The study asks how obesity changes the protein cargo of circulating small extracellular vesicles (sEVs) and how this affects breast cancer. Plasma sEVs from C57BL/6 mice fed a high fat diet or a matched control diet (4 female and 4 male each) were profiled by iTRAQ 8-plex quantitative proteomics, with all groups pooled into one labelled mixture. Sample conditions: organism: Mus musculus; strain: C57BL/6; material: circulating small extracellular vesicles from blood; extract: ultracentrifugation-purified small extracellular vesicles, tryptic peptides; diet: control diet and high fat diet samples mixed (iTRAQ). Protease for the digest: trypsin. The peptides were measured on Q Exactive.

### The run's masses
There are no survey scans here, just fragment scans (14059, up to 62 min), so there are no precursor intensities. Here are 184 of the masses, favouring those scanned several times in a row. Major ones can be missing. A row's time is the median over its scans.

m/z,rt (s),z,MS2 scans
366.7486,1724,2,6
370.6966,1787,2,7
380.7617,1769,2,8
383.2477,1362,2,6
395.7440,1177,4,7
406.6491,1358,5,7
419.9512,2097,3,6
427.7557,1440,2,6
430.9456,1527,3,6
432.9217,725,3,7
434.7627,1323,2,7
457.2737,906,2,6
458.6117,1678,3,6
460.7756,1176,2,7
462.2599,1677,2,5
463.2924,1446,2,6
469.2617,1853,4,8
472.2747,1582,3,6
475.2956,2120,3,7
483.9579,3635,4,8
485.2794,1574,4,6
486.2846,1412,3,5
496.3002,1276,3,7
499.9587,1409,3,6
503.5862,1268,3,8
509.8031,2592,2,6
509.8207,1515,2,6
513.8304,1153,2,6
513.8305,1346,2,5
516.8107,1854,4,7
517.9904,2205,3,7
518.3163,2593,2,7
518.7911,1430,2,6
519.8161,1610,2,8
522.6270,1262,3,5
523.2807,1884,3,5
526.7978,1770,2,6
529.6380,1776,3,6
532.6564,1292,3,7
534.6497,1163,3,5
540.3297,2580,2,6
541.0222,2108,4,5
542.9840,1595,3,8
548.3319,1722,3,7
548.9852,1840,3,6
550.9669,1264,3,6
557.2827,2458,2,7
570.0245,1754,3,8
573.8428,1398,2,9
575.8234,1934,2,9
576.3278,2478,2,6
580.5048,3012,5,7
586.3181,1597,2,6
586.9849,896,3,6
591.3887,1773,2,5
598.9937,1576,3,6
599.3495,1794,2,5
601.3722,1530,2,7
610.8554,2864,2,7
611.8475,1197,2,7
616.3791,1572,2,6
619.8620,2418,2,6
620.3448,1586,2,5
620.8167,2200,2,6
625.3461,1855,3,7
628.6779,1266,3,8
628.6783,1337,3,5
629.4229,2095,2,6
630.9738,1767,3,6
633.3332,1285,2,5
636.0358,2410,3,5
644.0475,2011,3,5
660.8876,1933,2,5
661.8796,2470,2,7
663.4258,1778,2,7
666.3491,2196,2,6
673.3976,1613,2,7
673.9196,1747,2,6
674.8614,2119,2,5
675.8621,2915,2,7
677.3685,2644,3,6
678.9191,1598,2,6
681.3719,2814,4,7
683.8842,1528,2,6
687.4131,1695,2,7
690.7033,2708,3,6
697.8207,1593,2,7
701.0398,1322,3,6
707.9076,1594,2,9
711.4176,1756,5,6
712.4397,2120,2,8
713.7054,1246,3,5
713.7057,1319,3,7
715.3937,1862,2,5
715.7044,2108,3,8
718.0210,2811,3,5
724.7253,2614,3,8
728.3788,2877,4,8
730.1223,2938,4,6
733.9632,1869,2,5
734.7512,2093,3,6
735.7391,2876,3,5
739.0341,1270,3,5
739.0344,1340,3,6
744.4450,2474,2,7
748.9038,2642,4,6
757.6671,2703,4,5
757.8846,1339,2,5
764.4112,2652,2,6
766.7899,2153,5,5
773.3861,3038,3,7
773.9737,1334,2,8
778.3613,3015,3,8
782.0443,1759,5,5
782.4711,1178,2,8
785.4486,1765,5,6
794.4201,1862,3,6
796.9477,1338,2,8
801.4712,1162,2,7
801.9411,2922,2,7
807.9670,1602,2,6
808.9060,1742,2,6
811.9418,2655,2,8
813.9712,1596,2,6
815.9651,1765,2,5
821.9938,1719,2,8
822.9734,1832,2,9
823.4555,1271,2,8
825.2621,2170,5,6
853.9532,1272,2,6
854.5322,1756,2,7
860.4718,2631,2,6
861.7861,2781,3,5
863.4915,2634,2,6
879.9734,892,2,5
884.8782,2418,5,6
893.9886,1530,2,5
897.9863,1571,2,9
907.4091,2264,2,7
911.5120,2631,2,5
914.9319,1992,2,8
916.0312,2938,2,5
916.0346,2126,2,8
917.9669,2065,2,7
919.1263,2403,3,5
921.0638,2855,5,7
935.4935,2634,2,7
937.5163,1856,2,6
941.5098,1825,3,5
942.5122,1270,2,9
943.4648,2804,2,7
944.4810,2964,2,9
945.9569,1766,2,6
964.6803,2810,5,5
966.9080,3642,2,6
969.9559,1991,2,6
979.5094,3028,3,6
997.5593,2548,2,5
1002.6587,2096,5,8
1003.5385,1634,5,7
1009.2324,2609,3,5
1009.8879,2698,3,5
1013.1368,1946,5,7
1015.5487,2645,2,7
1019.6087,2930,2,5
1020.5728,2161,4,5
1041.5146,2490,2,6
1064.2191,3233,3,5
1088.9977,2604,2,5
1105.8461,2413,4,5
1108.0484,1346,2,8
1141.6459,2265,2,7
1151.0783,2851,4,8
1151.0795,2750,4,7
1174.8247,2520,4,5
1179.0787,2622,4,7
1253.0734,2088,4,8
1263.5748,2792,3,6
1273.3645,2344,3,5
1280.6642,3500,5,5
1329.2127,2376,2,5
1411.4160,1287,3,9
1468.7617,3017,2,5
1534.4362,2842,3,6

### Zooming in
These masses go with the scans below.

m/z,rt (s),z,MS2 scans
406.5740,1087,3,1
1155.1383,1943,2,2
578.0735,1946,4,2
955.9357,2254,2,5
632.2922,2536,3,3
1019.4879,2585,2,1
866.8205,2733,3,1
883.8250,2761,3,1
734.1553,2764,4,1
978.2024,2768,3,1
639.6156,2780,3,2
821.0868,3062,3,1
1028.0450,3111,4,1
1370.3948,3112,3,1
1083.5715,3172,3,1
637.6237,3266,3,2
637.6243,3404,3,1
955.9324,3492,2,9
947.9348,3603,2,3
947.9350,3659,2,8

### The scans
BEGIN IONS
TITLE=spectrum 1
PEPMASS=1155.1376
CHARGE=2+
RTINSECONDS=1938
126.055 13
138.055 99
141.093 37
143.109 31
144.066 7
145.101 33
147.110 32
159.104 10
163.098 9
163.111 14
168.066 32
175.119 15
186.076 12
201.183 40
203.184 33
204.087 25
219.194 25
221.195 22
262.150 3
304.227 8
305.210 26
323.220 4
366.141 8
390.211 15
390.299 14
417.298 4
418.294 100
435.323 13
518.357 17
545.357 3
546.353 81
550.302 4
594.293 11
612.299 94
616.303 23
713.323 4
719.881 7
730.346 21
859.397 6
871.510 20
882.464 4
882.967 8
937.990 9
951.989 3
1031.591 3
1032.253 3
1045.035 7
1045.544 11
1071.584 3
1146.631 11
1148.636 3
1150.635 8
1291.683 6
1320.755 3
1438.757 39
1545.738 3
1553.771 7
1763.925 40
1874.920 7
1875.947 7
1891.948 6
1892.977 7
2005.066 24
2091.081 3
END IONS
Possible identities:
* [+304.2054]-LQPLDFK[+304.2054]ENPEQSR - confident, 99%
Peaks accounted for:
| m/z | ion |
|---|---|
| 175.119 | y1 +R |
| 262.150 | y2 +S |
| 390.211 | y3 +Q |
| 616.303 | y5 +PE |
| 730.346 | y6 +N |
| 859.397 | y7 +E |
| 1291.683 | y8 +K[+304.2054] |
| 1438.757 | y9 +F |
| 719.881 | y9++ |
| 1553.771 | y10 +D |
| 1763.925 | y12 +PL |
| 882.464 | y12++ |
| 1891.948 | y13 +Q |
| 418.294 | b1 +[+304.2054]-L |
| 546.353 | b2 +Q |
| 871.510 | b5 +PLD |
| 713.323 | y6-NH3 |
| 937.990 | y13-NH3++ |
| 390.299 | a1 |
| 518.357 | a2 |
| 1146.631 | precursor-NH3++ |
| 305.210 | cleaved tag |
| 882.967 | y12++ iso1 |

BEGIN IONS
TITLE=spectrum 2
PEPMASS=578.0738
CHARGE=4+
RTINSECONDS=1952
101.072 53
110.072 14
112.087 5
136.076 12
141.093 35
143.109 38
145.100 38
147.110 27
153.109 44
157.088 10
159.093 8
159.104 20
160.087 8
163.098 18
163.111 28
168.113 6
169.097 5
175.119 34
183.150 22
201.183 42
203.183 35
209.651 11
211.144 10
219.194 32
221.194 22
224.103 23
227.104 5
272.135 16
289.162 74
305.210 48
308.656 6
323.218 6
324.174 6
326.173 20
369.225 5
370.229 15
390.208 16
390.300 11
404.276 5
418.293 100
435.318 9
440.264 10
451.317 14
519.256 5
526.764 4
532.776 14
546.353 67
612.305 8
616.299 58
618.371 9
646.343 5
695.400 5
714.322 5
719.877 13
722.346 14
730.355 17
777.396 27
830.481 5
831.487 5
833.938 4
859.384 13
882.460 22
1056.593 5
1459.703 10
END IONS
The same neutral mass as scan 1, in a different charge state and at about the same time. Shared peaks include scan 1's b2, y1, y3, y5, y6, y7, y9++ and y12++.
Possible identities:
* [+304.2054]-LQPLDFK[+304.2054]ENPEQSR - confident, 99%
Peaks accounted for:
| m/z | ion |
|---|---|
| 175.119 | y1 +R |
| 390.208 | y3 +QS |
| 519.256 | y4 +E |
| 616.299 | y5 +P |
| 308.656 | y5++ |
| 730.355 | y6 +N |
| 859.384 | y7 +E |
| 646.343 | y8++ +K[+304.2054] |
| 719.877 | y9++ +F |
| 777.396 | y10++ +D |
| 833.938 | y11++ +L |
| 882.460 | y12++ +P |
| 418.293 | b1 +[+304.2054]-L |
| 546.353 | b2 +Q |
| 390.300 | a1 |
| 326.173 | int. PLD |
| 695.400 | int. DFK[+304.2054] |
| 101.072 | immonium Q |
| 112.087 | immonium R-NH3 |
| 305.210 | cleaved tag |

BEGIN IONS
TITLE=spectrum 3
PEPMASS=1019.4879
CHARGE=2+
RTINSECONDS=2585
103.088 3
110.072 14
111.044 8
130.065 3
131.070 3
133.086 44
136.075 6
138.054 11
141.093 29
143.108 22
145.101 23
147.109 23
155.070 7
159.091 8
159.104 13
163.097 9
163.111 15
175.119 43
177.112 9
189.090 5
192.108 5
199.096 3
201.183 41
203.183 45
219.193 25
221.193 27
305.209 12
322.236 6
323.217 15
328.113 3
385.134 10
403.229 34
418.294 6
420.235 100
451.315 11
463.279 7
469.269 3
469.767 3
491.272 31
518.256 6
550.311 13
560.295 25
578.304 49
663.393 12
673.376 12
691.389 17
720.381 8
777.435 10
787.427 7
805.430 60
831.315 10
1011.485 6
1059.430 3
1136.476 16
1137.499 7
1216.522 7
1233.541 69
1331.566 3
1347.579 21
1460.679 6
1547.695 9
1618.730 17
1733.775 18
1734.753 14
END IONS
Possible identities:
* [+304.2054]-DASINPPMC[+45.9877]LQDVER - fairly confident, 90%
Peaks accounted for:
| m/z | ion |
|---|---|
| 175.119 | y1 +R |
| 403.229 | y3 +VE |
| 518.256 | y4 +D |
| 1136.476 | y9 |
| 1233.541 | y10 +P |
| 1347.579 | y11 +N |
| 1460.679 | y12 +I |
| 1547.695 | y13 +S |
| 1618.730 | y14 +A |
| 420.235 | b1 +[+304.2054]-D |
| 491.272 | b2 +A |
| 578.304 | b3 +S |
| 691.389 | b4 +I |
| 805.430 | b5 +N |
| 1216.522 | y10-NH3 |
| 560.295 | b3-H2O |
| 673.376 | b4-H2O |
| 787.427 | b5-H2O |
| 463.279 | a2 |
| 550.311 | a3 |
| 663.393 | a4 |
| 777.435 | a5 |
| 305.209 | cleaved tag |

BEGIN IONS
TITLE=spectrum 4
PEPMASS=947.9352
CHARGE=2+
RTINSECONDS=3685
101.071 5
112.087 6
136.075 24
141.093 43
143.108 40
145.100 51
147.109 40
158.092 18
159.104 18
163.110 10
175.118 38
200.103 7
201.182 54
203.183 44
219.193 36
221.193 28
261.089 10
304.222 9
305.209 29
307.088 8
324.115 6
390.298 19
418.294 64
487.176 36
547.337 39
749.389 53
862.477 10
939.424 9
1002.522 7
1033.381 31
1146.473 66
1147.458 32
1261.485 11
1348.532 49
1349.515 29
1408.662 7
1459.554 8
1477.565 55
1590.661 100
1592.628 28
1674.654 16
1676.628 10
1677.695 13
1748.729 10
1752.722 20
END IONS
Possible identities:
* [+304.2054]-LESDISAQMEYC[+45.9877]R - fairly confident, 90%
Peaks accounted for:
| m/z | ion |
|---|---|
| 175.118 | y1 +R |
| 324.115 | y2 +C[+45.9877] |
| 487.176 | y3 +Y |
| 1033.381 | y8 |
| 1146.473 | y9 +I |
| 1261.485 | y10 +D |
| 1348.532 | y11 +S |
| 1477.565 | y12 +E |
| 418.294 | b1 +[+304.2054]-L |
| 547.337 | b2 +E |
| 749.389 | b4 +SD |
| 862.477 | b5 +I |
| 1408.662 | b10 |
| 158.092 | y1-NH3 |
| 307.088 | y2-NH3 |
| 1459.554 | y12-H2O |
| 1002.522 | b7-H2O |
| 390.298 | a1 |
| 939.424 | precursor-NH3++ |
| 200.103 | int. AQ |
| 261.089 | int. ME |
| 101.071 | immonium Q |
| 112.087 | immonium R-NH3 |
| 136.075 | immonium Y |
| 305.209 | cleaved tag |

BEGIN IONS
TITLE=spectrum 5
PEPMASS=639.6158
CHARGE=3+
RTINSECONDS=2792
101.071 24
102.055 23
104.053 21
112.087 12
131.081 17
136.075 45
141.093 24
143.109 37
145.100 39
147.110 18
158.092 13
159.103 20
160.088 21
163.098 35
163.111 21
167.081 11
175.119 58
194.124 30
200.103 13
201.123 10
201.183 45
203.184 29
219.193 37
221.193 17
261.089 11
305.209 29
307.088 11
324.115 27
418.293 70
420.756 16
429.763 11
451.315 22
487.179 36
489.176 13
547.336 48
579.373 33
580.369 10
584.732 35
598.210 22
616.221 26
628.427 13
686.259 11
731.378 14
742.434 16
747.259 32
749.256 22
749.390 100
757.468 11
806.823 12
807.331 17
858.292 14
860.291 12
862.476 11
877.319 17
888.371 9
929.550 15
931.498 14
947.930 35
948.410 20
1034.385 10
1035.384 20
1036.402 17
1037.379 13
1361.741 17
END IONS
Possible identities: unidentified

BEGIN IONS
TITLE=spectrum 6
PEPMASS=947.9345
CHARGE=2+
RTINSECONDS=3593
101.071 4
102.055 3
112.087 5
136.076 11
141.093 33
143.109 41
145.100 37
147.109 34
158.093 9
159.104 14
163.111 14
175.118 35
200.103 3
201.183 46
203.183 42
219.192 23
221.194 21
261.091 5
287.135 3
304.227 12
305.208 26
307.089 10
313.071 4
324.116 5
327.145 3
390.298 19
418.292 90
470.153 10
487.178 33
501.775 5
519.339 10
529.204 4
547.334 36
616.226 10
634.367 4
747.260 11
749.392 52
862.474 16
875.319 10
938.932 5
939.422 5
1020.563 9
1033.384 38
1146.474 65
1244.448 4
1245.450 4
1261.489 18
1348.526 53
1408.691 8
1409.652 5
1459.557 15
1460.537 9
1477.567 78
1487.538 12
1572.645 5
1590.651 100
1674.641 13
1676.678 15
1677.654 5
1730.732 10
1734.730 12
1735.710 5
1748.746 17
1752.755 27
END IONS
Same precursor as scan 4, but 2 min earlier. Recurring here: scan 4's y1, y2, y3, y8, y9, y10, y11 and y12.
Possible identities:
* [+304.2054]-LESDISAQMEYC[+45.9877]R - fairly confident, 90%
Peaks accounted for:
| m/z | ion |
|---|---|
| 175.118 | y1 +R |
| 324.116 | y2 +C[+45.9877] |
| 487.178 | y3 +Y |
| 616.226 | y4 +E |
| 747.260 | y5 +M |
| 875.319 | y6 +Q |
| 1033.384 | y8 +SA |
| 1146.474 | y9 +I |
| 1261.489 | y10 +D |
| 1348.526 | y11 +S |
| 1477.567 | y12 +E |
| 418.292 | b1 +[+304.2054]-L |
| 547.334 | b2 +E |
| 634.367 | b3 +S |
| 749.392 | b4 +D |
| 862.474 | b5 +I |
| 1020.563 | b7 +SA |
| 1408.691 | b10 +QME |
| 158.093 | y1-NH3 |
| 307.089 | y2-NH3 |
| 470.153 | y3-NH3 |
| 1459.557 | y12-H2O |
| 1460.537 | y12-NH3 |
| 390.298 | a1 |
| 519.339 | a2 |
| 938.932 | precursor-H2O++ |
| 939.422 | precursor-NH3++ |
| 200.103 | int. AQ |
| 261.091 | int. ME |
| 287.135 | int. SAQ |
| 101.071 | immonium Q |
| 102.055 | immonium E |
| 112.087 | immonium R-NH3 |
| 136.076 | immonium Y |

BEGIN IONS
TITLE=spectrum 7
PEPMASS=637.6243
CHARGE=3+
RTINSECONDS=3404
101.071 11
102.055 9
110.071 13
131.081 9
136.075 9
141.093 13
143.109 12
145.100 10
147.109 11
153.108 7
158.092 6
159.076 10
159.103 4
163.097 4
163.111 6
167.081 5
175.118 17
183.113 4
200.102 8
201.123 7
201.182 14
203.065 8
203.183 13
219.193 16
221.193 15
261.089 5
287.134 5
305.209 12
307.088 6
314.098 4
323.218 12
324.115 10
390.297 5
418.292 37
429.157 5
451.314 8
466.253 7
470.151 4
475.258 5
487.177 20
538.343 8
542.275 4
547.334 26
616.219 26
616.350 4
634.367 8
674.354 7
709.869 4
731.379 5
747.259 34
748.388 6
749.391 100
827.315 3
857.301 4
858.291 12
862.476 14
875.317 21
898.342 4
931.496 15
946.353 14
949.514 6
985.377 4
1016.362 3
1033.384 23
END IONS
Compared with scan 4, the neutral mass is about 16.00 Da heavier. The peaks in common include scan 4's b1, b2, b4, b5, y1, y2 and y3.
Possible identities:
* [+304.2054]-LESDISAQM[+15.9949]EYC[+45.9877]R - fairly confident, 90%
Peaks accounted for:
| m/z | ion |
|---|---|
| 175.118 | y1 +R |
| 324.115 | y2 +C[+45.9877] |
| 487.177 | y3 +Y |
| 616.219 | y4 +E |
| 418.292 | b1 +[+304.2054]-L |
| 547.334 | b2 +E |
| 634.367 | b3 +S |
| 749.391 | b4 +D |
| 862.476 | b5 +I |
| 949.514 | b6 +S |
| 158.092 | y1-NH3 |
| 307.088 | y2-NH3 |
| 470.151 | y3-NH3 |
| 827.315 | y6-CH4SO |
| 985.377 | y8-CH4SO |
| 616.350 | b3-H2O |
| 731.379 | b4-H2O |
| 931.496 | b6-H2O |
| 390.297 | a1 |
| 131.081 | int. SA-CO |
| 159.076 | int. SA |
| 183.113 | int. IS-H2O |
| 200.102 | int. AQ |
| 201.123 | int. IS |
| 203.065 | int. SD |
| 287.134 | int. SAQ |
| 101.071 | immonium Q |
| 102.055 | immonium E |
| 136.075 | immonium Y |
| 305.209 | cleaved tag |

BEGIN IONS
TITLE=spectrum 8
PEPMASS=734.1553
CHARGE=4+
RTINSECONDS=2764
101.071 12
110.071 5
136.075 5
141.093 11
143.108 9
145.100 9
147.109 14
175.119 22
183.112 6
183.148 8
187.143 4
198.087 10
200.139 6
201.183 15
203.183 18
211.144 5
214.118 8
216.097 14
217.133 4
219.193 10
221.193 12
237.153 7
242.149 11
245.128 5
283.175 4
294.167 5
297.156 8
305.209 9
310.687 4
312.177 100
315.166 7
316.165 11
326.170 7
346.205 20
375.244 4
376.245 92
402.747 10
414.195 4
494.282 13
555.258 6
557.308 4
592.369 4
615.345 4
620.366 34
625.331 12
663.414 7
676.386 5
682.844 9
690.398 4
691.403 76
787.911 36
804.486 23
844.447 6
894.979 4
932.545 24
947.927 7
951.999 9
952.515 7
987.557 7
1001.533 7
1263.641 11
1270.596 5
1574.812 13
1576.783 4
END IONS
Possible identities:
* [+304.2054]-APFALQVNTLPLN[+0.9840]FDK[+304.2054]AGDHR - confident, 98%
Peaks accounted for:
| m/z | ion |
|---|---|
| 175.119 | y1 +R |
| 312.177 | y2 +H |
| 555.258 | y5 +AGD |
| 987.557 | y6 +K[+304.2054] |
| 494.282 | y6++ |
| 625.331 | y8++ +FD |
| 682.844 | y9++ +N[+0.9840] |
| 1574.812 | y11 +PL |
| 787.911 | y11++ |
| 844.447 | y12++ +L |
| 894.979 | y13++ +T |
| 951.999 | y14++ +N |
| 1001.533 | y15++ +V |
| 376.245 | b1 +[+304.2054]-A |
| 620.366 | b3 +PF |
| 691.403 | b4 +A |
| 804.486 | b5 +L |
| 932.545 | b6 +Q |
| 294.167 | y2-H2O |
| 592.369 | a3 |
| 663.414 | a4 |
| 183.148 | int. LP-CO |
| 198.087 | int. NT-H2O |
| 211.144 | int. LP |
| 214.118 | int. VN |
| 216.097 | int. NT |
| 217.133 | int. PF-CO |
| 242.149 | int. LQ |
| 245.128 | int. PF |
| 297.156 | int. VNT-H2O |
| 315.166 | int. VNT |
| 316.165 | int. PFA |
| 326.170 | int. PLN[+0.9840] |
| 557.308 | int. PFALQ |
| 676.386 | int. DK[+304.2054]AG |
| 101.071 | immonium Q |
| 110.071 | immonium H |
| 305.209 | cleaved tag |

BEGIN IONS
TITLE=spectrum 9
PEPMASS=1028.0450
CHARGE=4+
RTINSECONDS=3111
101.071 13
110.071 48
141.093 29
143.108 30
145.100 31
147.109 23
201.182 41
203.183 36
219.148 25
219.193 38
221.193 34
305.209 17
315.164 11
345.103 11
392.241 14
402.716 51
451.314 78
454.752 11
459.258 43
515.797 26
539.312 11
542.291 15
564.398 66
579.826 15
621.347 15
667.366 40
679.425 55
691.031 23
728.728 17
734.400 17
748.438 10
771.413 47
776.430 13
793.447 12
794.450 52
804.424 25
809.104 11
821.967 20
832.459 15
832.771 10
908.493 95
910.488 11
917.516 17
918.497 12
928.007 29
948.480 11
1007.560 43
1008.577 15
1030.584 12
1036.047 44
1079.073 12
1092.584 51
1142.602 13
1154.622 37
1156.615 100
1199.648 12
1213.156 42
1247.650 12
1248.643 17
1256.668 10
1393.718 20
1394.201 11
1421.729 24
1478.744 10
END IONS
Possible identities:
* [+304.2054]-SFQHLLQTLNRPDSELQLSTGN[+0.9840]GLFVNN[+0.9840]DLK[+304.2054] - fairly confident, 90%
Peaks accounted for:
| m/z | ion |
|---|---|
| 451.314 | y1 +K[+304.2054] |
| 564.398 | y2 +L |
| 679.425 | y3 +D |
| 794.450 | y4 +N[+0.9840] |
| 908.493 | y5 +N |
| 454.752 | y5++ |
| 1007.560 | y6 +V |
| 1154.622 | y7 +F |
| 392.241 | b1 +[+304.2054]-S |
| 539.312 | b2 +F |
| 667.366 | b3 +Q |
| 804.424 | b4 +H |
| 402.716 | b4++ |
| 917.516 | b5 +L |
| 459.258 | b5++ |
| 1030.584 | b6 +L |
| 515.797 | b6++ |
| 579.826 | b7++ +Q |
| 821.967 | b11++ |
| 928.007 | b13++ +PD |
| 1036.047 | b15++ +SE |
| 691.031 | b15+++ |
| 1092.584 | b16++ +L |
| 728.728 | b16+++ |
| 1156.615 | b17++ +Q |
| 771.413 | b17+++ |
| 1213.156 | b18++ +L |
| 809.104 | b18+++ |
| 1256.668 | b19++ +S |
| 1421.729 | b23++ |
| 776.430 | y4-H2O |
| 1478.744 | y11-H2O |
| 621.347 | b8-H2O++ |
| 1247.650 | b19-H2O++ |
| 345.103 | int. NN[+0.9840]D |
| 101.071 | immonium Q |
| 110.071 | immonium H |
| 305.209 | cleaved tag |

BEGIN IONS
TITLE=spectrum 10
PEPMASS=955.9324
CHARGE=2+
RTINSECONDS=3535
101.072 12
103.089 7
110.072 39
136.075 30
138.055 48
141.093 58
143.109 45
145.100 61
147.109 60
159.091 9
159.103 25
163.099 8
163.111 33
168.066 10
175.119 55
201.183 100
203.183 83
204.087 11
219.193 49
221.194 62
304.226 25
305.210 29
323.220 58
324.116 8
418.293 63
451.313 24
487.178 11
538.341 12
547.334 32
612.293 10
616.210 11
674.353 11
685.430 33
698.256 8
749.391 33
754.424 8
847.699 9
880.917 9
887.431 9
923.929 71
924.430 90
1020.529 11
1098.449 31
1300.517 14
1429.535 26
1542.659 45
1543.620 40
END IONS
The same neutral mass as scan 7, at another charge, but 2 min later. Shared peaks include that scan's b1, b2, b4, y1, y2, y3 and y4.
Possible identities:
* [+304.2054]-LESDISAQM[+15.9949]EYC[+45.9877]R - fairly confident, 85%
* another sequence or form - doubtful, 15%
Peaks accounted for:
| m/z | ion |
|---|---|
| 175.119 | y1 +R |
| 324.116 | y2 +C[+45.9877] |
| 487.178 | y3 +Y |
| 616.210 | y4 +E |
| 418.293 | b1 +[+304.2054]-L |
| 547.334 | b2 +E |
| 749.391 | b4 +SD |
| 1020.529 | b7 +ISA |
| 1300.517 | y11-CH4SO |
| 923.929 | precursor-CH4SO++ |
| 101.072 | immonium Q |
| 136.075 | immonium Y |
| 305.210 | cleaved tag |
| 924.430 | precursor-CH4SO++ iso1 |

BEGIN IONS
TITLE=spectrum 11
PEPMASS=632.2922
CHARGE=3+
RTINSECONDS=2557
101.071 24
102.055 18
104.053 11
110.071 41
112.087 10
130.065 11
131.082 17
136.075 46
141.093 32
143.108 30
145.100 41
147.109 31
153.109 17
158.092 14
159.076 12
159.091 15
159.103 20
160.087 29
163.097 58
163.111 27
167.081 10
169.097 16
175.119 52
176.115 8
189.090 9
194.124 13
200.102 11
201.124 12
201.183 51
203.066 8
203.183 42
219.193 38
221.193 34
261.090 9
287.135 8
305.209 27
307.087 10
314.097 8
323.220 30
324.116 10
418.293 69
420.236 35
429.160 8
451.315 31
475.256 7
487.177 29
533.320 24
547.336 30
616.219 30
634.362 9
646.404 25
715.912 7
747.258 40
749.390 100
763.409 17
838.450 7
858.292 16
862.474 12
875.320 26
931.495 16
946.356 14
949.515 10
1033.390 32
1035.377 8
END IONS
Same neutral mass as scan 6, at another charge, but 17 min earlier. The peaks in common include scan 6's b5, y1, y2, y3, y4, y5, y6 and y8.
Possible identities:
* [+304.2054]-LESDISAQMEYC[+45.9877]R - fairly confident, 90%
Peaks accounted for:
| m/z | ion |
|---|---|
| 175.119 | y1 +R |
| 324.116 | y2 +C[+45.9877] |
| 487.177 | y3 +Y |
| 616.219 | y4 +E |
| 747.258 | y5 +M |
| 875.320 | y6 +Q |
| 946.356 | y7 +A |
| 1033.390 | y8 +S |
| 418.293 | b1 +[+304.2054]-L |
| 547.336 | b2 +E |
| 634.362 | b3 +S |
| 749.390 | b4 +D |
| 862.474 | b5 +I |
| 949.515 | b6 +S |
| 158.092 | y1-NH3 |
| 307.087 | y2-NH3 |
| 858.292 | y6-NH3 |
| 429.160 | y6-H2O++ |
| 931.495 | b6-H2O |
| 287.135 | int. SAQ |
| 101.071 | immonium Q |
| 102.055 | immonium E |
| 104.053 | immonium M |
| 112.087 | immonium R-NH3 |
| 136.075 | immonium Y |
| 305.209 | cleaved tag |

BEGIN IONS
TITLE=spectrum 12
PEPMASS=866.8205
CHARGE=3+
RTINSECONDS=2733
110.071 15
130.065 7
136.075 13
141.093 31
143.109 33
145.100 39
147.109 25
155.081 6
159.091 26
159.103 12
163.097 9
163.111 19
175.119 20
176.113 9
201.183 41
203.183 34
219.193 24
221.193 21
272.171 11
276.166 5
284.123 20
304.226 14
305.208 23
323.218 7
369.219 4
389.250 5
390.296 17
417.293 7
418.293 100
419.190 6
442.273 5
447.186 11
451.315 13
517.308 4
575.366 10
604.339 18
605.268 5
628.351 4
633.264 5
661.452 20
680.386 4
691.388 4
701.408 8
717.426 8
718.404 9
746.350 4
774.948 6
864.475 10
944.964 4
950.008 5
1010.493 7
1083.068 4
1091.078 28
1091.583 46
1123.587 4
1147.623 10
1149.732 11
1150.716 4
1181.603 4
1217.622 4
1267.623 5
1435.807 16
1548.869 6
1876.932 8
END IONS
Possible identities:
* [+304.2054]-LPGEYWLGNDK[+304.2054]ISQLTR - confident, 99%
Peaks accounted for:
| m/z | ion |
|---|---|
| 175.119 | y1 +R |
| 276.166 | y2 +T |
| 389.250 | y3 +L |
| 517.308 | y4 +Q |
| 604.339 | y5 +S |
| 717.426 | y6 +I |
| 1149.732 | y7 +K[+304.2054] |
| 575.366 | y7++ |
| 1435.807 | y10 +GND |
| 718.404 | y10++ |
| 774.948 | y11++ +L |
| 1091.078 | y16++ |
| 418.293 | b1 +[+304.2054]-L |
| 701.408 | b4 +PGE |
| 864.475 | b5 +Y |
| 390.296 | a1 |
| 284.123 | int. PGE |
| 447.186 | int. PGEY |
| 633.264 | int. PGEYW |
| 746.350 | int. PGEYWL |
| 136.075 | immonium Y |
| 159.091 | immonium W |
| 1091.583 | y16++ iso1 |

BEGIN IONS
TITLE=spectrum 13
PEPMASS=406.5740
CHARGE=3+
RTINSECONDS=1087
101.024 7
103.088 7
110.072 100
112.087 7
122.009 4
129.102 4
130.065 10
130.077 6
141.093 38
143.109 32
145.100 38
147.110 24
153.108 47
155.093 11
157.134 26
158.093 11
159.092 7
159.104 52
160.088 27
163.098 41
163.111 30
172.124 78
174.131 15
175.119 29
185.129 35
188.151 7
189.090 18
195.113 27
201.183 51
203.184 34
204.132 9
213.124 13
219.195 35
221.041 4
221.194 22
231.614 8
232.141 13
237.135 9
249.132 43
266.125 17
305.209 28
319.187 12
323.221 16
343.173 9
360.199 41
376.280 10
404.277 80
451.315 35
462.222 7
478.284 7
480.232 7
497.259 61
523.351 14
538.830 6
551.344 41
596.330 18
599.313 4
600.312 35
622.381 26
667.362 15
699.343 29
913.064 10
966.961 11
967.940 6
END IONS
Possible identities:
* [+304.2054]-VFAVHQGR - confident, 99%
Peaks accounted for:
| m/z | ion |
|---|---|
| 175.119 | y1 +R |
| 232.141 | y2 +G |
| 360.199 | y3 +Q |
| 497.259 | y4 +H |
| 249.132 | y4++ |
| 596.330 | y5 +V |
| 667.362 | y6 +A |
| 404.277 | b1 +[+304.2054]-V |
| 551.344 | b2 +F |
| 622.381 | b3 +A |
| 158.093 | y1-NH3 |
| 343.173 | y3-NH3 |
| 480.232 | y4-NH3 |
| 376.280 | a1 |
| 523.351 | a2 |
| 110.072 | immonium H |
| 112.087 | immonium R-NH3 |

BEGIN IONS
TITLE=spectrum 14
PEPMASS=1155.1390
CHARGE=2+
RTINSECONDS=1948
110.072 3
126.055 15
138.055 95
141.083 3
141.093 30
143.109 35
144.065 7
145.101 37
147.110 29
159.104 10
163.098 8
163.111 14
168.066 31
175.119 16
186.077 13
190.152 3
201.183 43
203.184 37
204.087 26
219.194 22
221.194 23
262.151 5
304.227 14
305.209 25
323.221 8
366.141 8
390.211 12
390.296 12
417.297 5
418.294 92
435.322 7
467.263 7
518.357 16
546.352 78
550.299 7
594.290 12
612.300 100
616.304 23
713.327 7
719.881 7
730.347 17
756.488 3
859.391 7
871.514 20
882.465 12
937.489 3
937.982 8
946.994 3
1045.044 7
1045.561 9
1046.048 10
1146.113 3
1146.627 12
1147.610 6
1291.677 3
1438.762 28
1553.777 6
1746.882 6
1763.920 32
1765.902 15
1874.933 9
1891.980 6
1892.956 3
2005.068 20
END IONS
Same neutral mass as scan 2, in a different charge state and at about the same time. Recurring here: scan 2's b2, y1, y3, y5, y6, y7, y9++ and y12++.
Possible identities:
* [+304.2054]-LQPLDFK[+304.2054]ENPEQSR - confident, 99%
Peaks accounted for:
| m/z | ion |
|---|---|
| 175.119 | y1 +R |
| 262.151 | y2 +S |
| 390.211 | y3 +Q |
| 616.304 | y5 +PE |
| 730.347 | y6 +N |
| 859.391 | y7 +E |
| 1291.677 | y8 +K[+304.2054] |
| 1438.762 | y9 +F |
| 719.881 | y9++ |
| 1553.777 | y10 +D |
| 1763.920 | y12 +PL |
| 882.465 | y12++ |
| 1891.980 | y13 +Q |
| 418.294 | b1 +[+304.2054]-L |
| 546.352 | b2 +Q |
| 756.488 | b4 +PL |
| 871.514 | b5 +D |
| 713.327 | y6-NH3 |
| 1746.882 | y12-NH3 |
| 1874.933 | y13-NH3 |
| 937.489 | y13-H2O++ |
| 937.982 | y13-NH3++ |
| 390.296 | a1 |
| 518.357 | a2 |
| 1146.113 | precursor-H2O++ |
| 1146.627 | precursor-NH3++ |

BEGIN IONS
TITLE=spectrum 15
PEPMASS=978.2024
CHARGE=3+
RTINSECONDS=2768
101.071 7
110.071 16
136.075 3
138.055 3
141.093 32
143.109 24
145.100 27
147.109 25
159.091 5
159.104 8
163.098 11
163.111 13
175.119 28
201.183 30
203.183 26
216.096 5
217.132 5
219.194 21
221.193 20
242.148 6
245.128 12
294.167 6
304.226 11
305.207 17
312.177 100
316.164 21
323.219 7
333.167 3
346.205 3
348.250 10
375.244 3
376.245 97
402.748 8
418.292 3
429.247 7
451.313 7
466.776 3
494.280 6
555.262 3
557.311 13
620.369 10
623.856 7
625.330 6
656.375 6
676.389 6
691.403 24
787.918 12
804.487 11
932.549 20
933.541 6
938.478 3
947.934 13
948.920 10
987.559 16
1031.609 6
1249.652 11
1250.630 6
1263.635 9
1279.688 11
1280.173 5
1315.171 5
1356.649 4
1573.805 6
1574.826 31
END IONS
Against scan 8, the neutral mass is about 1.01 Da lighter. Shared peaks include that scan's b5, b6, y1, y2, y5, y6, y6++ and y8++.
Possible identities:
* [+304.2054]-APFALQVNTLPLNFDK[+304.2054]AGDHR - fairly confident, 90%
Peaks accounted for:
| m/z | ion |
|---|---|
| 175.119 | y1 +R |
| 312.177 | y2 +H |
| 555.262 | y5 +AGD |
| 987.559 | y6 +K[+304.2054] |
| 494.280 | y6++ |
| 1249.652 | y8 +FD |
| 625.330 | y8++ |
| 376.245 | b1 +[+304.2054]-A |
| 620.369 | b3 +PF |
| 691.403 | b4 +A |
| 804.487 | b5 +L |
| 932.549 | b6 +Q |
| 1031.609 | b7 +V |
| 294.167 | y2-H2O |
| 348.250 | a1 |
| 216.096 | int. NT |
| 217.132 | int. PF-CO |
| 242.148 | int. LQ |
| 245.128 | int. PF |
| 316.164 | int. PFA |
| 429.247 | int. PFAL |
| 656.375 | int. PFALQV |
| 676.389 | int. DK[+304.2054]AG |
| 101.071 | immonium Q |
| 110.071 | immonium H |

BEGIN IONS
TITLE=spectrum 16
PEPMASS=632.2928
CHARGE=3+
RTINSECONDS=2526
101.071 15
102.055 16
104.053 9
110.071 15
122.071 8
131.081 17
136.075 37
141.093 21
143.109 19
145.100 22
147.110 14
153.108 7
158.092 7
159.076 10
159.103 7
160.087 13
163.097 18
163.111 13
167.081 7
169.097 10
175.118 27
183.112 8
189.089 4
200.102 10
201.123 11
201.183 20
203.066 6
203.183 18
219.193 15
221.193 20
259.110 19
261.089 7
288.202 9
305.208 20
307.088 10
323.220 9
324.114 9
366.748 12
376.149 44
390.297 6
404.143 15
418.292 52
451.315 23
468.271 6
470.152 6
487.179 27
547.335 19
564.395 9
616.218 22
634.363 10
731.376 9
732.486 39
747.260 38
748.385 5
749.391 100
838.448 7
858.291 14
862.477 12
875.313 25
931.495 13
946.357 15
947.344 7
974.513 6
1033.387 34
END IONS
Same neutral mass as scan 4, in a different charge state, but 19 min earlier. Shared peaks include that scan's b1, b2, b4, b5, y1, y2, y3 and y8.
Possible identities:
* [+304.2054]-LESDISAQMEYC[+45.9877]R - fairly confident, 90%
Peaks accounted for:
| m/z | ion |
|---|---|
| 175.118 | y1 +R |
| 324.114 | y2 +C[+45.9877] |
| 487.179 | y3 +Y |
| 616.218 | y4 +E |
| 747.260 | y5 +M |
| 875.313 | y6 +Q |
| 946.357 | y7 +A |
| 1033.387 | y8 +S |
| 418.292 | b1 +[+304.2054]-L |
| 547.335 | b2 +E |
| 634.363 | b3 +S |
| 749.391 | b4 +D |
| 862.477 | b5 +I |
| 158.092 | y1-NH3 |
| 307.088 | y2-NH3 |
| 470.152 | y3-NH3 |
| 858.291 | y6-NH3 |
| 731.376 | b4-H2O |
| 931.495 | b6-H2O |
| 390.297 | a1 |
| 131.081 | int. SA-CO |
| 159.076 | int. SA |
| 183.112 | int. IS-H2O |
| 200.102 | int. AQ |
| 201.123 | int. IS |
| 203.066 | int. SD |
| 261.089 | int. ME |
| 101.071 | immonium Q |
| 102.055 | immonium E |
| 104.053 | immonium M |
| 136.075 | immonium Y |

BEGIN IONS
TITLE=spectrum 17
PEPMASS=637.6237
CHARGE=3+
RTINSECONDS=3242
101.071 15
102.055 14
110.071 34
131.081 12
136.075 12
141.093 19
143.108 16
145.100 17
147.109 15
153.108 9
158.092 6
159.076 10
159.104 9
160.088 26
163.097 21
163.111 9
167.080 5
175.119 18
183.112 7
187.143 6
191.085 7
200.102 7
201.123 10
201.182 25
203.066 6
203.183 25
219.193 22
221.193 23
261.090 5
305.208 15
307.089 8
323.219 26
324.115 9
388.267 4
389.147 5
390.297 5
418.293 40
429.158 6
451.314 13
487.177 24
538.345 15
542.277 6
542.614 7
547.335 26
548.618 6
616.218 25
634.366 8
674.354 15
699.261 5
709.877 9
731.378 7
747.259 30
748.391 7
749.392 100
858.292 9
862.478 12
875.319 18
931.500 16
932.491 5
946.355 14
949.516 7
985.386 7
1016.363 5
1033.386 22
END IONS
Same neutral mass as scan 10, in a different charge state, but 5 min earlier. The peaks in common include that scan's b1, b2, b4, y1, y2, y3 and y4.
Possible identities:
* [+304.2054]-LESDISAQM[+15.9949]EYC[+45.9877]R - fairly confident, 90%
Peaks accounted for:
| m/z | ion |
|---|---|
| 175.119 | y1 +R |
| 324.115 | y2 +C[+45.9877] |
| 487.177 | y3 +Y |
| 616.218 | y4 +E |
| 418.293 | b1 +[+304.2054]-L |
| 547.335 | b2 +E |
| 634.366 | b3 +S |
| 749.392 | b4 +D |
| 862.478 | b5 +I |
| 949.516 | b6 +S |
| 158.092 | y1-NH3 |
| 307.089 | y2-NH3 |
| 985.386 | y8-CH4SO |
| 731.378 | b4-H2O |
| 931.500 | b6-H2O |
| 390.297 | a1 |
| 101.071 | immonium Q |
| 102.055 | immonium E |
| 136.075 | immonium Y |

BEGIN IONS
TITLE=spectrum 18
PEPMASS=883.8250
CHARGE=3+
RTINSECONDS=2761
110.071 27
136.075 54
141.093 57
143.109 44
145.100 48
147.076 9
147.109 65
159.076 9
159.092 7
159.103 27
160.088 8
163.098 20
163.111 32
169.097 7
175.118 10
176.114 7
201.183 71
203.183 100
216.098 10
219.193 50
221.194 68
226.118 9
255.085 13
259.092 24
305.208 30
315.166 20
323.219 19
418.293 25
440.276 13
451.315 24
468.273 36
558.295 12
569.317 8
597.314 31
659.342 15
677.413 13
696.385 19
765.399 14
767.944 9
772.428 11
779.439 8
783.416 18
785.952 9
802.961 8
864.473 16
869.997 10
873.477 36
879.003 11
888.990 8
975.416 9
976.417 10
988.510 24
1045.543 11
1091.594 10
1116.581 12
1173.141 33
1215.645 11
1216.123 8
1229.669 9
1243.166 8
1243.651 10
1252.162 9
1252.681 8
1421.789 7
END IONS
Possible identities:
* [+304.2054]-YEVSVYALK[+304.2054]DTLTSRPAQ - confident, 99%
Peaks accounted for:
| m/z | ion |
|---|---|
| 147.076 | y1 +Q |
| 315.166 | y3 +PA |
| 558.295 | y5 +SR |
| 659.342 | y6 +T |
| 772.428 | y7 +L |
| 873.477 | y8 +T |
| 988.510 | y9 +D |
| 802.961 | y12++ +ALK[+304.2054] |
| 1091.594 | y17++ |
| 468.273 | b1 +[+304.2054]-Y |
| 597.314 | b2 +E |
| 696.385 | b3 +V |
| 783.416 | b4 +S |
| 1045.543 | b6 +VY |
| 1116.581 | b7 +A |
| 1229.669 | b8 +L |
| 888.990 | b10++ +K[+304.2054]D |
| 765.399 | b4-H2O |
| 864.473 | b5-H2O |
| 440.276 | a1 |
| 569.317 | a2 |
| 136.075 | immonium Y |
| 305.208 | cleaved tag |

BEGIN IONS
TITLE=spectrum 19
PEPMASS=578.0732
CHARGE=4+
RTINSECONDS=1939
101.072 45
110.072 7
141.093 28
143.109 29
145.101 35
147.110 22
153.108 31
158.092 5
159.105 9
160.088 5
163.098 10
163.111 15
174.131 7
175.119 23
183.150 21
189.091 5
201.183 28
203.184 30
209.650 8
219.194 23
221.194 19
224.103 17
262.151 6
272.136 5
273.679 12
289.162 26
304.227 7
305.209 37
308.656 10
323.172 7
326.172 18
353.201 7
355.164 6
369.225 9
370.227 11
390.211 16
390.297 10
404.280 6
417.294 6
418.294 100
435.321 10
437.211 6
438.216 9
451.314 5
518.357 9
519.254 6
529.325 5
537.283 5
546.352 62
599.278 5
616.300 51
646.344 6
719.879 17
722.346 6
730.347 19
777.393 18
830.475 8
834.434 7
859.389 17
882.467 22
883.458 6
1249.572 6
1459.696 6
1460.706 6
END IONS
The same neutral mass as scan 14, at another charge and at about the same time. The peaks in common include scan 14's y1, y2, y3, y5, y6, y7, y9++ and y12++.
Possible identities:
* [+304.2054]-LQPLDFK[+304.2054]ENPEQSR - confident, 99%
Peaks accounted for:
| m/z | ion |
|---|---|
| 175.119 | y1 +R |
| 262.151 | y2 +S |
| 390.211 | y3 +Q |
| 519.254 | y4 +E |
| 616.300 | y5 +P |
| 308.656 | y5++ |
| 730.347 | y6 +N |
| 859.389 | y7 +E |
| 646.344 | y8++ +K[+304.2054] |
| 719.879 | y9++ +F |
| 777.393 | y10++ +D |
| 882.467 | y12++ +PL |
| 418.294 | b1 +[+304.2054]-L |
| 546.352 | b2 +Q |
| 158.092 | y1-NH3 |
| 599.278 | y5-NH3 |
| 529.325 | b2-NH3 |
| 390.297 | a1 |
| 518.357 | a2 |
| 326.172 | int. PLD |
| 101.072 | immonium Q |
| 305.209 | cleaved tag |

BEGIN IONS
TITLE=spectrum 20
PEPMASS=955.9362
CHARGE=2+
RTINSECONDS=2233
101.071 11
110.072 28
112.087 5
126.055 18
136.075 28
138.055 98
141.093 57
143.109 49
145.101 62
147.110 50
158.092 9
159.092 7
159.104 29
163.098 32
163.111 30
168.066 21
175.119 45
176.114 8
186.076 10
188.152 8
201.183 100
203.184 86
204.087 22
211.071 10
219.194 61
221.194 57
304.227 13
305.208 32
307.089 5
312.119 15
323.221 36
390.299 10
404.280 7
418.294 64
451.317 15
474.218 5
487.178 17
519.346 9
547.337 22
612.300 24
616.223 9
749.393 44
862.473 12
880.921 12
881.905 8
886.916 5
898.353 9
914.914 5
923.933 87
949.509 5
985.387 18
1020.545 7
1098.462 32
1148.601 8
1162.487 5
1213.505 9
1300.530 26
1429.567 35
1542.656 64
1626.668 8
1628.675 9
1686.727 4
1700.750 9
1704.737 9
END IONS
The same neutral mass as scan 7, in a different charge state, but 20 min earlier. Recurring here: that scan's b1, b2, b4, b5, b6, y1, y3 and y4.
Possible identities:
* [+304.2054]-LESDISAQM[+15.9949]EYC[+45.9877]R - fairly confident, 90%
Peaks accounted for:
| m/z | ion |
|---|---|
| 175.119 | y1 +R |
| 487.178 | y3 +YC[+45.9877] |
| 616.223 | y4 +E |
| 418.294 | b1 +[+304.2054]-L |
| 547.337 | b2 +E |
| 749.393 | b4 +SD |
| 862.473 | b5 +I |
| 949.509 | b6 +S |
| 1020.545 | b7 +A |
| 1148.601 | b8 +Q |
| 158.092 | y1-NH3 |
| 307.089 | y2-NH3 |
| 898.353 | y7-CH4SO |
| 985.387 | y8-CH4SO |
| 1098.462 | y9-CH4SO |
| 1300.530 | y11-CH4SO |
| 1429.567 | y12-CH4SO |
| 390.299 | a1 |
| 519.346 | a2 |
| 923.933 | precursor-CH4SO++ |
| 101.071 | immonium Q |
| 112.087 | immonium R-NH3 |
| 136.075 | immonium Y |
| 305.208 | cleaved tag |

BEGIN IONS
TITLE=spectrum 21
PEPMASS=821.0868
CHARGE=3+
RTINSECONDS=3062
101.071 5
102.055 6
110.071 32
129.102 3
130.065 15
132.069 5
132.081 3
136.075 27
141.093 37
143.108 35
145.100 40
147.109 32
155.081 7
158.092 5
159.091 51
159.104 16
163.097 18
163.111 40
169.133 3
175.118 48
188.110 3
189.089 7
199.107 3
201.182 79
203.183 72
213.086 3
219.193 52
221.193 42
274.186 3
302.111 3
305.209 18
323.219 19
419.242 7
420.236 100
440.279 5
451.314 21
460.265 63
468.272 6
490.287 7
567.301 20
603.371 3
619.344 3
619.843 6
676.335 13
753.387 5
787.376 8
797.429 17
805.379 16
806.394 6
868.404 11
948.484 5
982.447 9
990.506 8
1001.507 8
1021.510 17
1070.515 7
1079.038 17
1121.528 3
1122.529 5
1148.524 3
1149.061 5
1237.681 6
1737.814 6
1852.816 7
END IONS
Possible identities:
* [+304.2054]-DFWDNLEK[+304.2054]ETDWVR - confident, 99%
Peaks accounted for:
| m/z | ion |
|---|---|
| 175.118 | y1 +R |
| 274.186 | y2 +V |
| 460.265 | y3 +W |
| 676.335 | y5 +TD |
| 805.379 | y6 +E |
| 1237.681 | y7 +K[+304.2054] |
| 619.344 | y7++ |
| 797.429 | y10++ +NLE |
| 1021.510 | y13++ +FWD |
| 420.236 | b1 +[+304.2054]-D |
| 567.301 | b2 +F |
| 753.387 | b3 +W |
| 868.404 | b4 +D |
| 982.447 | b5 +N |
| 1001.507 | b11++ |
| 158.092 | y1-NH3 |
| 787.376 | y6-H2O |
| 102.055 | immonium E |
| 159.091 | immonium W |
| 305.209 | cleaved tag |

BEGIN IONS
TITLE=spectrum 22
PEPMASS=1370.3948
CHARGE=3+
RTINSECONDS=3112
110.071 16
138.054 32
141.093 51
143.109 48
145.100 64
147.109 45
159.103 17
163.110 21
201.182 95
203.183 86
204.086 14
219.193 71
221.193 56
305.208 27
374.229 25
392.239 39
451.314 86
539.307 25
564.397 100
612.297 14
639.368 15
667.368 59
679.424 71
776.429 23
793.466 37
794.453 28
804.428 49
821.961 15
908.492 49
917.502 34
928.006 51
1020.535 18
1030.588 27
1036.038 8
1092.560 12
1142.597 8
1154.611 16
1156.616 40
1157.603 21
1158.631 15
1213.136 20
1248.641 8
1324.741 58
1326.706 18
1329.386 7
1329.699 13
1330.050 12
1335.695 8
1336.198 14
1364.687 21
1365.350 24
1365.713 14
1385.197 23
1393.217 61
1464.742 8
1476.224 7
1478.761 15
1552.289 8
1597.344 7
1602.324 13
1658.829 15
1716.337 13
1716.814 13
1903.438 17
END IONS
The same neutral mass as scan 9, in a different charge state and at about the same time. A modification may sit on another residue here, which would move the fragments between the two sites. Recurring here: scan 9's b16++, b17++, b18++, y1, y2, y3, y5 and y7.
Possible identities:
* [+304.2054]-SFQHLLQTLNRPDSELQLSTGN[+0.9840]GLFVN[+0.9840]NDLK[+304.2054] - leaning, 80%
* [+304.2054]-SFQHLLQTLNRPDSELQLSTGN[+0.9840]GLFVNN[+0.9840]DLK[+304.2054] - doubtful, 20%
Fragments explained for the leading candidate:
| m/z | ion |
|---|---|
| 451.314 | y1 +K[+304.2054] |
| 564.397 | y2 +L |
| 679.424 | y3 +D |
| 793.466 | y4 +N |
| 908.492 | y5 +N[+0.9840] |
| 1154.611 | y7 +FV |
| 1324.741 | y9 +GL |
| 392.239 | b1 +[+304.2054]-S |
| 539.307 | b2 +F |
| 667.368 | b3 +Q |
| 804.428 | b4 +H |
| 917.502 | b5 +L |
| 1030.588 | b6 +L |
| 1158.631 | b7 +Q |
| 821.961 | b11++ |
| 928.006 | b13++ +PD |
| 1036.038 | b15++ +SE |
| 1092.560 | b16++ +L |
| 1156.616 | b17++ +Q |
| 1213.136 | b18++ +L |
| 1335.695 | b21++ +STG |
| 1393.217 | b22++ +N[+0.9840] |
| 1658.829 | b27++ |
| 776.429 | y4-NH3 |
| 1478.761 | y11-H2O |
| 1326.706 | b21-H2O++ |
| 639.368 | a3 |
| 1364.687 | precursor-NH3+++ |
| 110.071 | immonium H |
| 305.208 | cleaved tag |
| 1336.198 | b21++ iso1 |

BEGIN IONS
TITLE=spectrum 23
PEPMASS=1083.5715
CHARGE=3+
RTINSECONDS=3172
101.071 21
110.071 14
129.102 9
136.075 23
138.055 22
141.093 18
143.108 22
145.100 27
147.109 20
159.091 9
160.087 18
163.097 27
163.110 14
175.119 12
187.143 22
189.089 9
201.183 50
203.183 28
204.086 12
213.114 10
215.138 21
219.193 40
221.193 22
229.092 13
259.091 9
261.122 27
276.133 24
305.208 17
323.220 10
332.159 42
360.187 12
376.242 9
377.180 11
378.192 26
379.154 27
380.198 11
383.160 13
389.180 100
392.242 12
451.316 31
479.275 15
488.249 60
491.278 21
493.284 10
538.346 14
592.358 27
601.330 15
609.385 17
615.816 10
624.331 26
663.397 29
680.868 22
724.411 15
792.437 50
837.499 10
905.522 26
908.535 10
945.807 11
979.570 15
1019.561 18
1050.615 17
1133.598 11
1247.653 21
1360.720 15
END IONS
Possible identities:
* [+304.2054]-SSIAELNNNIQSVSDTSSVTFQYLTLL - fairly confident, 90%
Peaks accounted for:
| m/z | ion |
|---|---|
| 392.242 | b1 +[+304.2054]-S |
| 479.275 | b2 +S |
| 592.358 | b3 +I |
| 663.397 | b4 +A |
| 792.437 | b5 +E |
| 905.522 | b6 +L |
| 1019.561 | b7 +N |
| 1133.598 | b8 +N |
| 1247.653 | b9 +N |
| 1360.720 | b10 +I |
| 101.071 | immonium Q |
| 136.075 | immonium Y |
| 305.208 | cleaved tag |

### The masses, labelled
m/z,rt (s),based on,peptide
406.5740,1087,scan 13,[+304.2054]-VFAVHQGR
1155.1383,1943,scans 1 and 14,[+304.2054]-LQPLDFK[+304.2054]ENPEQSR
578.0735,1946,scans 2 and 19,[+304.2054]-LQPLDFK[+304.2054]ENPEQSR
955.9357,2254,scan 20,[+304.2054]-LESDISAQM[+15.9949]EYC[+45.9877]R
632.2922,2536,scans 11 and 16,[+304.2054]-LESDISAQMEYC[+45.9877]R
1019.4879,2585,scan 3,[+304.2054]-DASINPPMC[+45.9877]LQDVER
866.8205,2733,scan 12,[+304.2054]-LPGEYWLGNDK[+304.2054]ISQLTR
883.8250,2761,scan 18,[+304.2054]-YEVSVYALK[+304.2054]DTLTSRPAQ
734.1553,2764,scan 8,[+304.2054]-APFALQVNTLPLN[+0.9840]FDK[+304.2054]AGDHR
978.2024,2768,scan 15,[+304.2054]-APFALQVNTLPLNFDK[+304.2054]AGDHR
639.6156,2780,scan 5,not assigned
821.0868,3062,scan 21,[+304.2054]-DFWDNLEK[+304.2054]ETDWVR
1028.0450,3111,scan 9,[+304.2054]-SFQHLLQTLNRPDSELQLSTGN[+0.9840]GLFVNN[+0.9840]DLK[+304.2054]
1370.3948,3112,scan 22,[+304.2054]-SFQHLLQTLNRPDSELQLSTGN[+0.9840]GLFVN[+0.9840]NDLK[+304.2054] (site uncertain)
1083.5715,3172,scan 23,[+304.2054]-SSIAELNNNIQSVSDTSSVTFQYLTLL
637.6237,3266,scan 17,[+304.2054]-LESDISAQM[+15.9949]EYC[+45.9877]R
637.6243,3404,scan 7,[+304.2054]-LESDISAQM[+15.9949]EYC[+45.9877]R
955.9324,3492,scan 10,[+304.2054]-LESDISAQM[+15.9949]EYC[+45.9877]R
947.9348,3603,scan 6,[+304.2054]-LESDISAQMEYC[+45.9877]R
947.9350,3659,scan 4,[+304.2054]-LESDISAQMEYC[+45.9877]R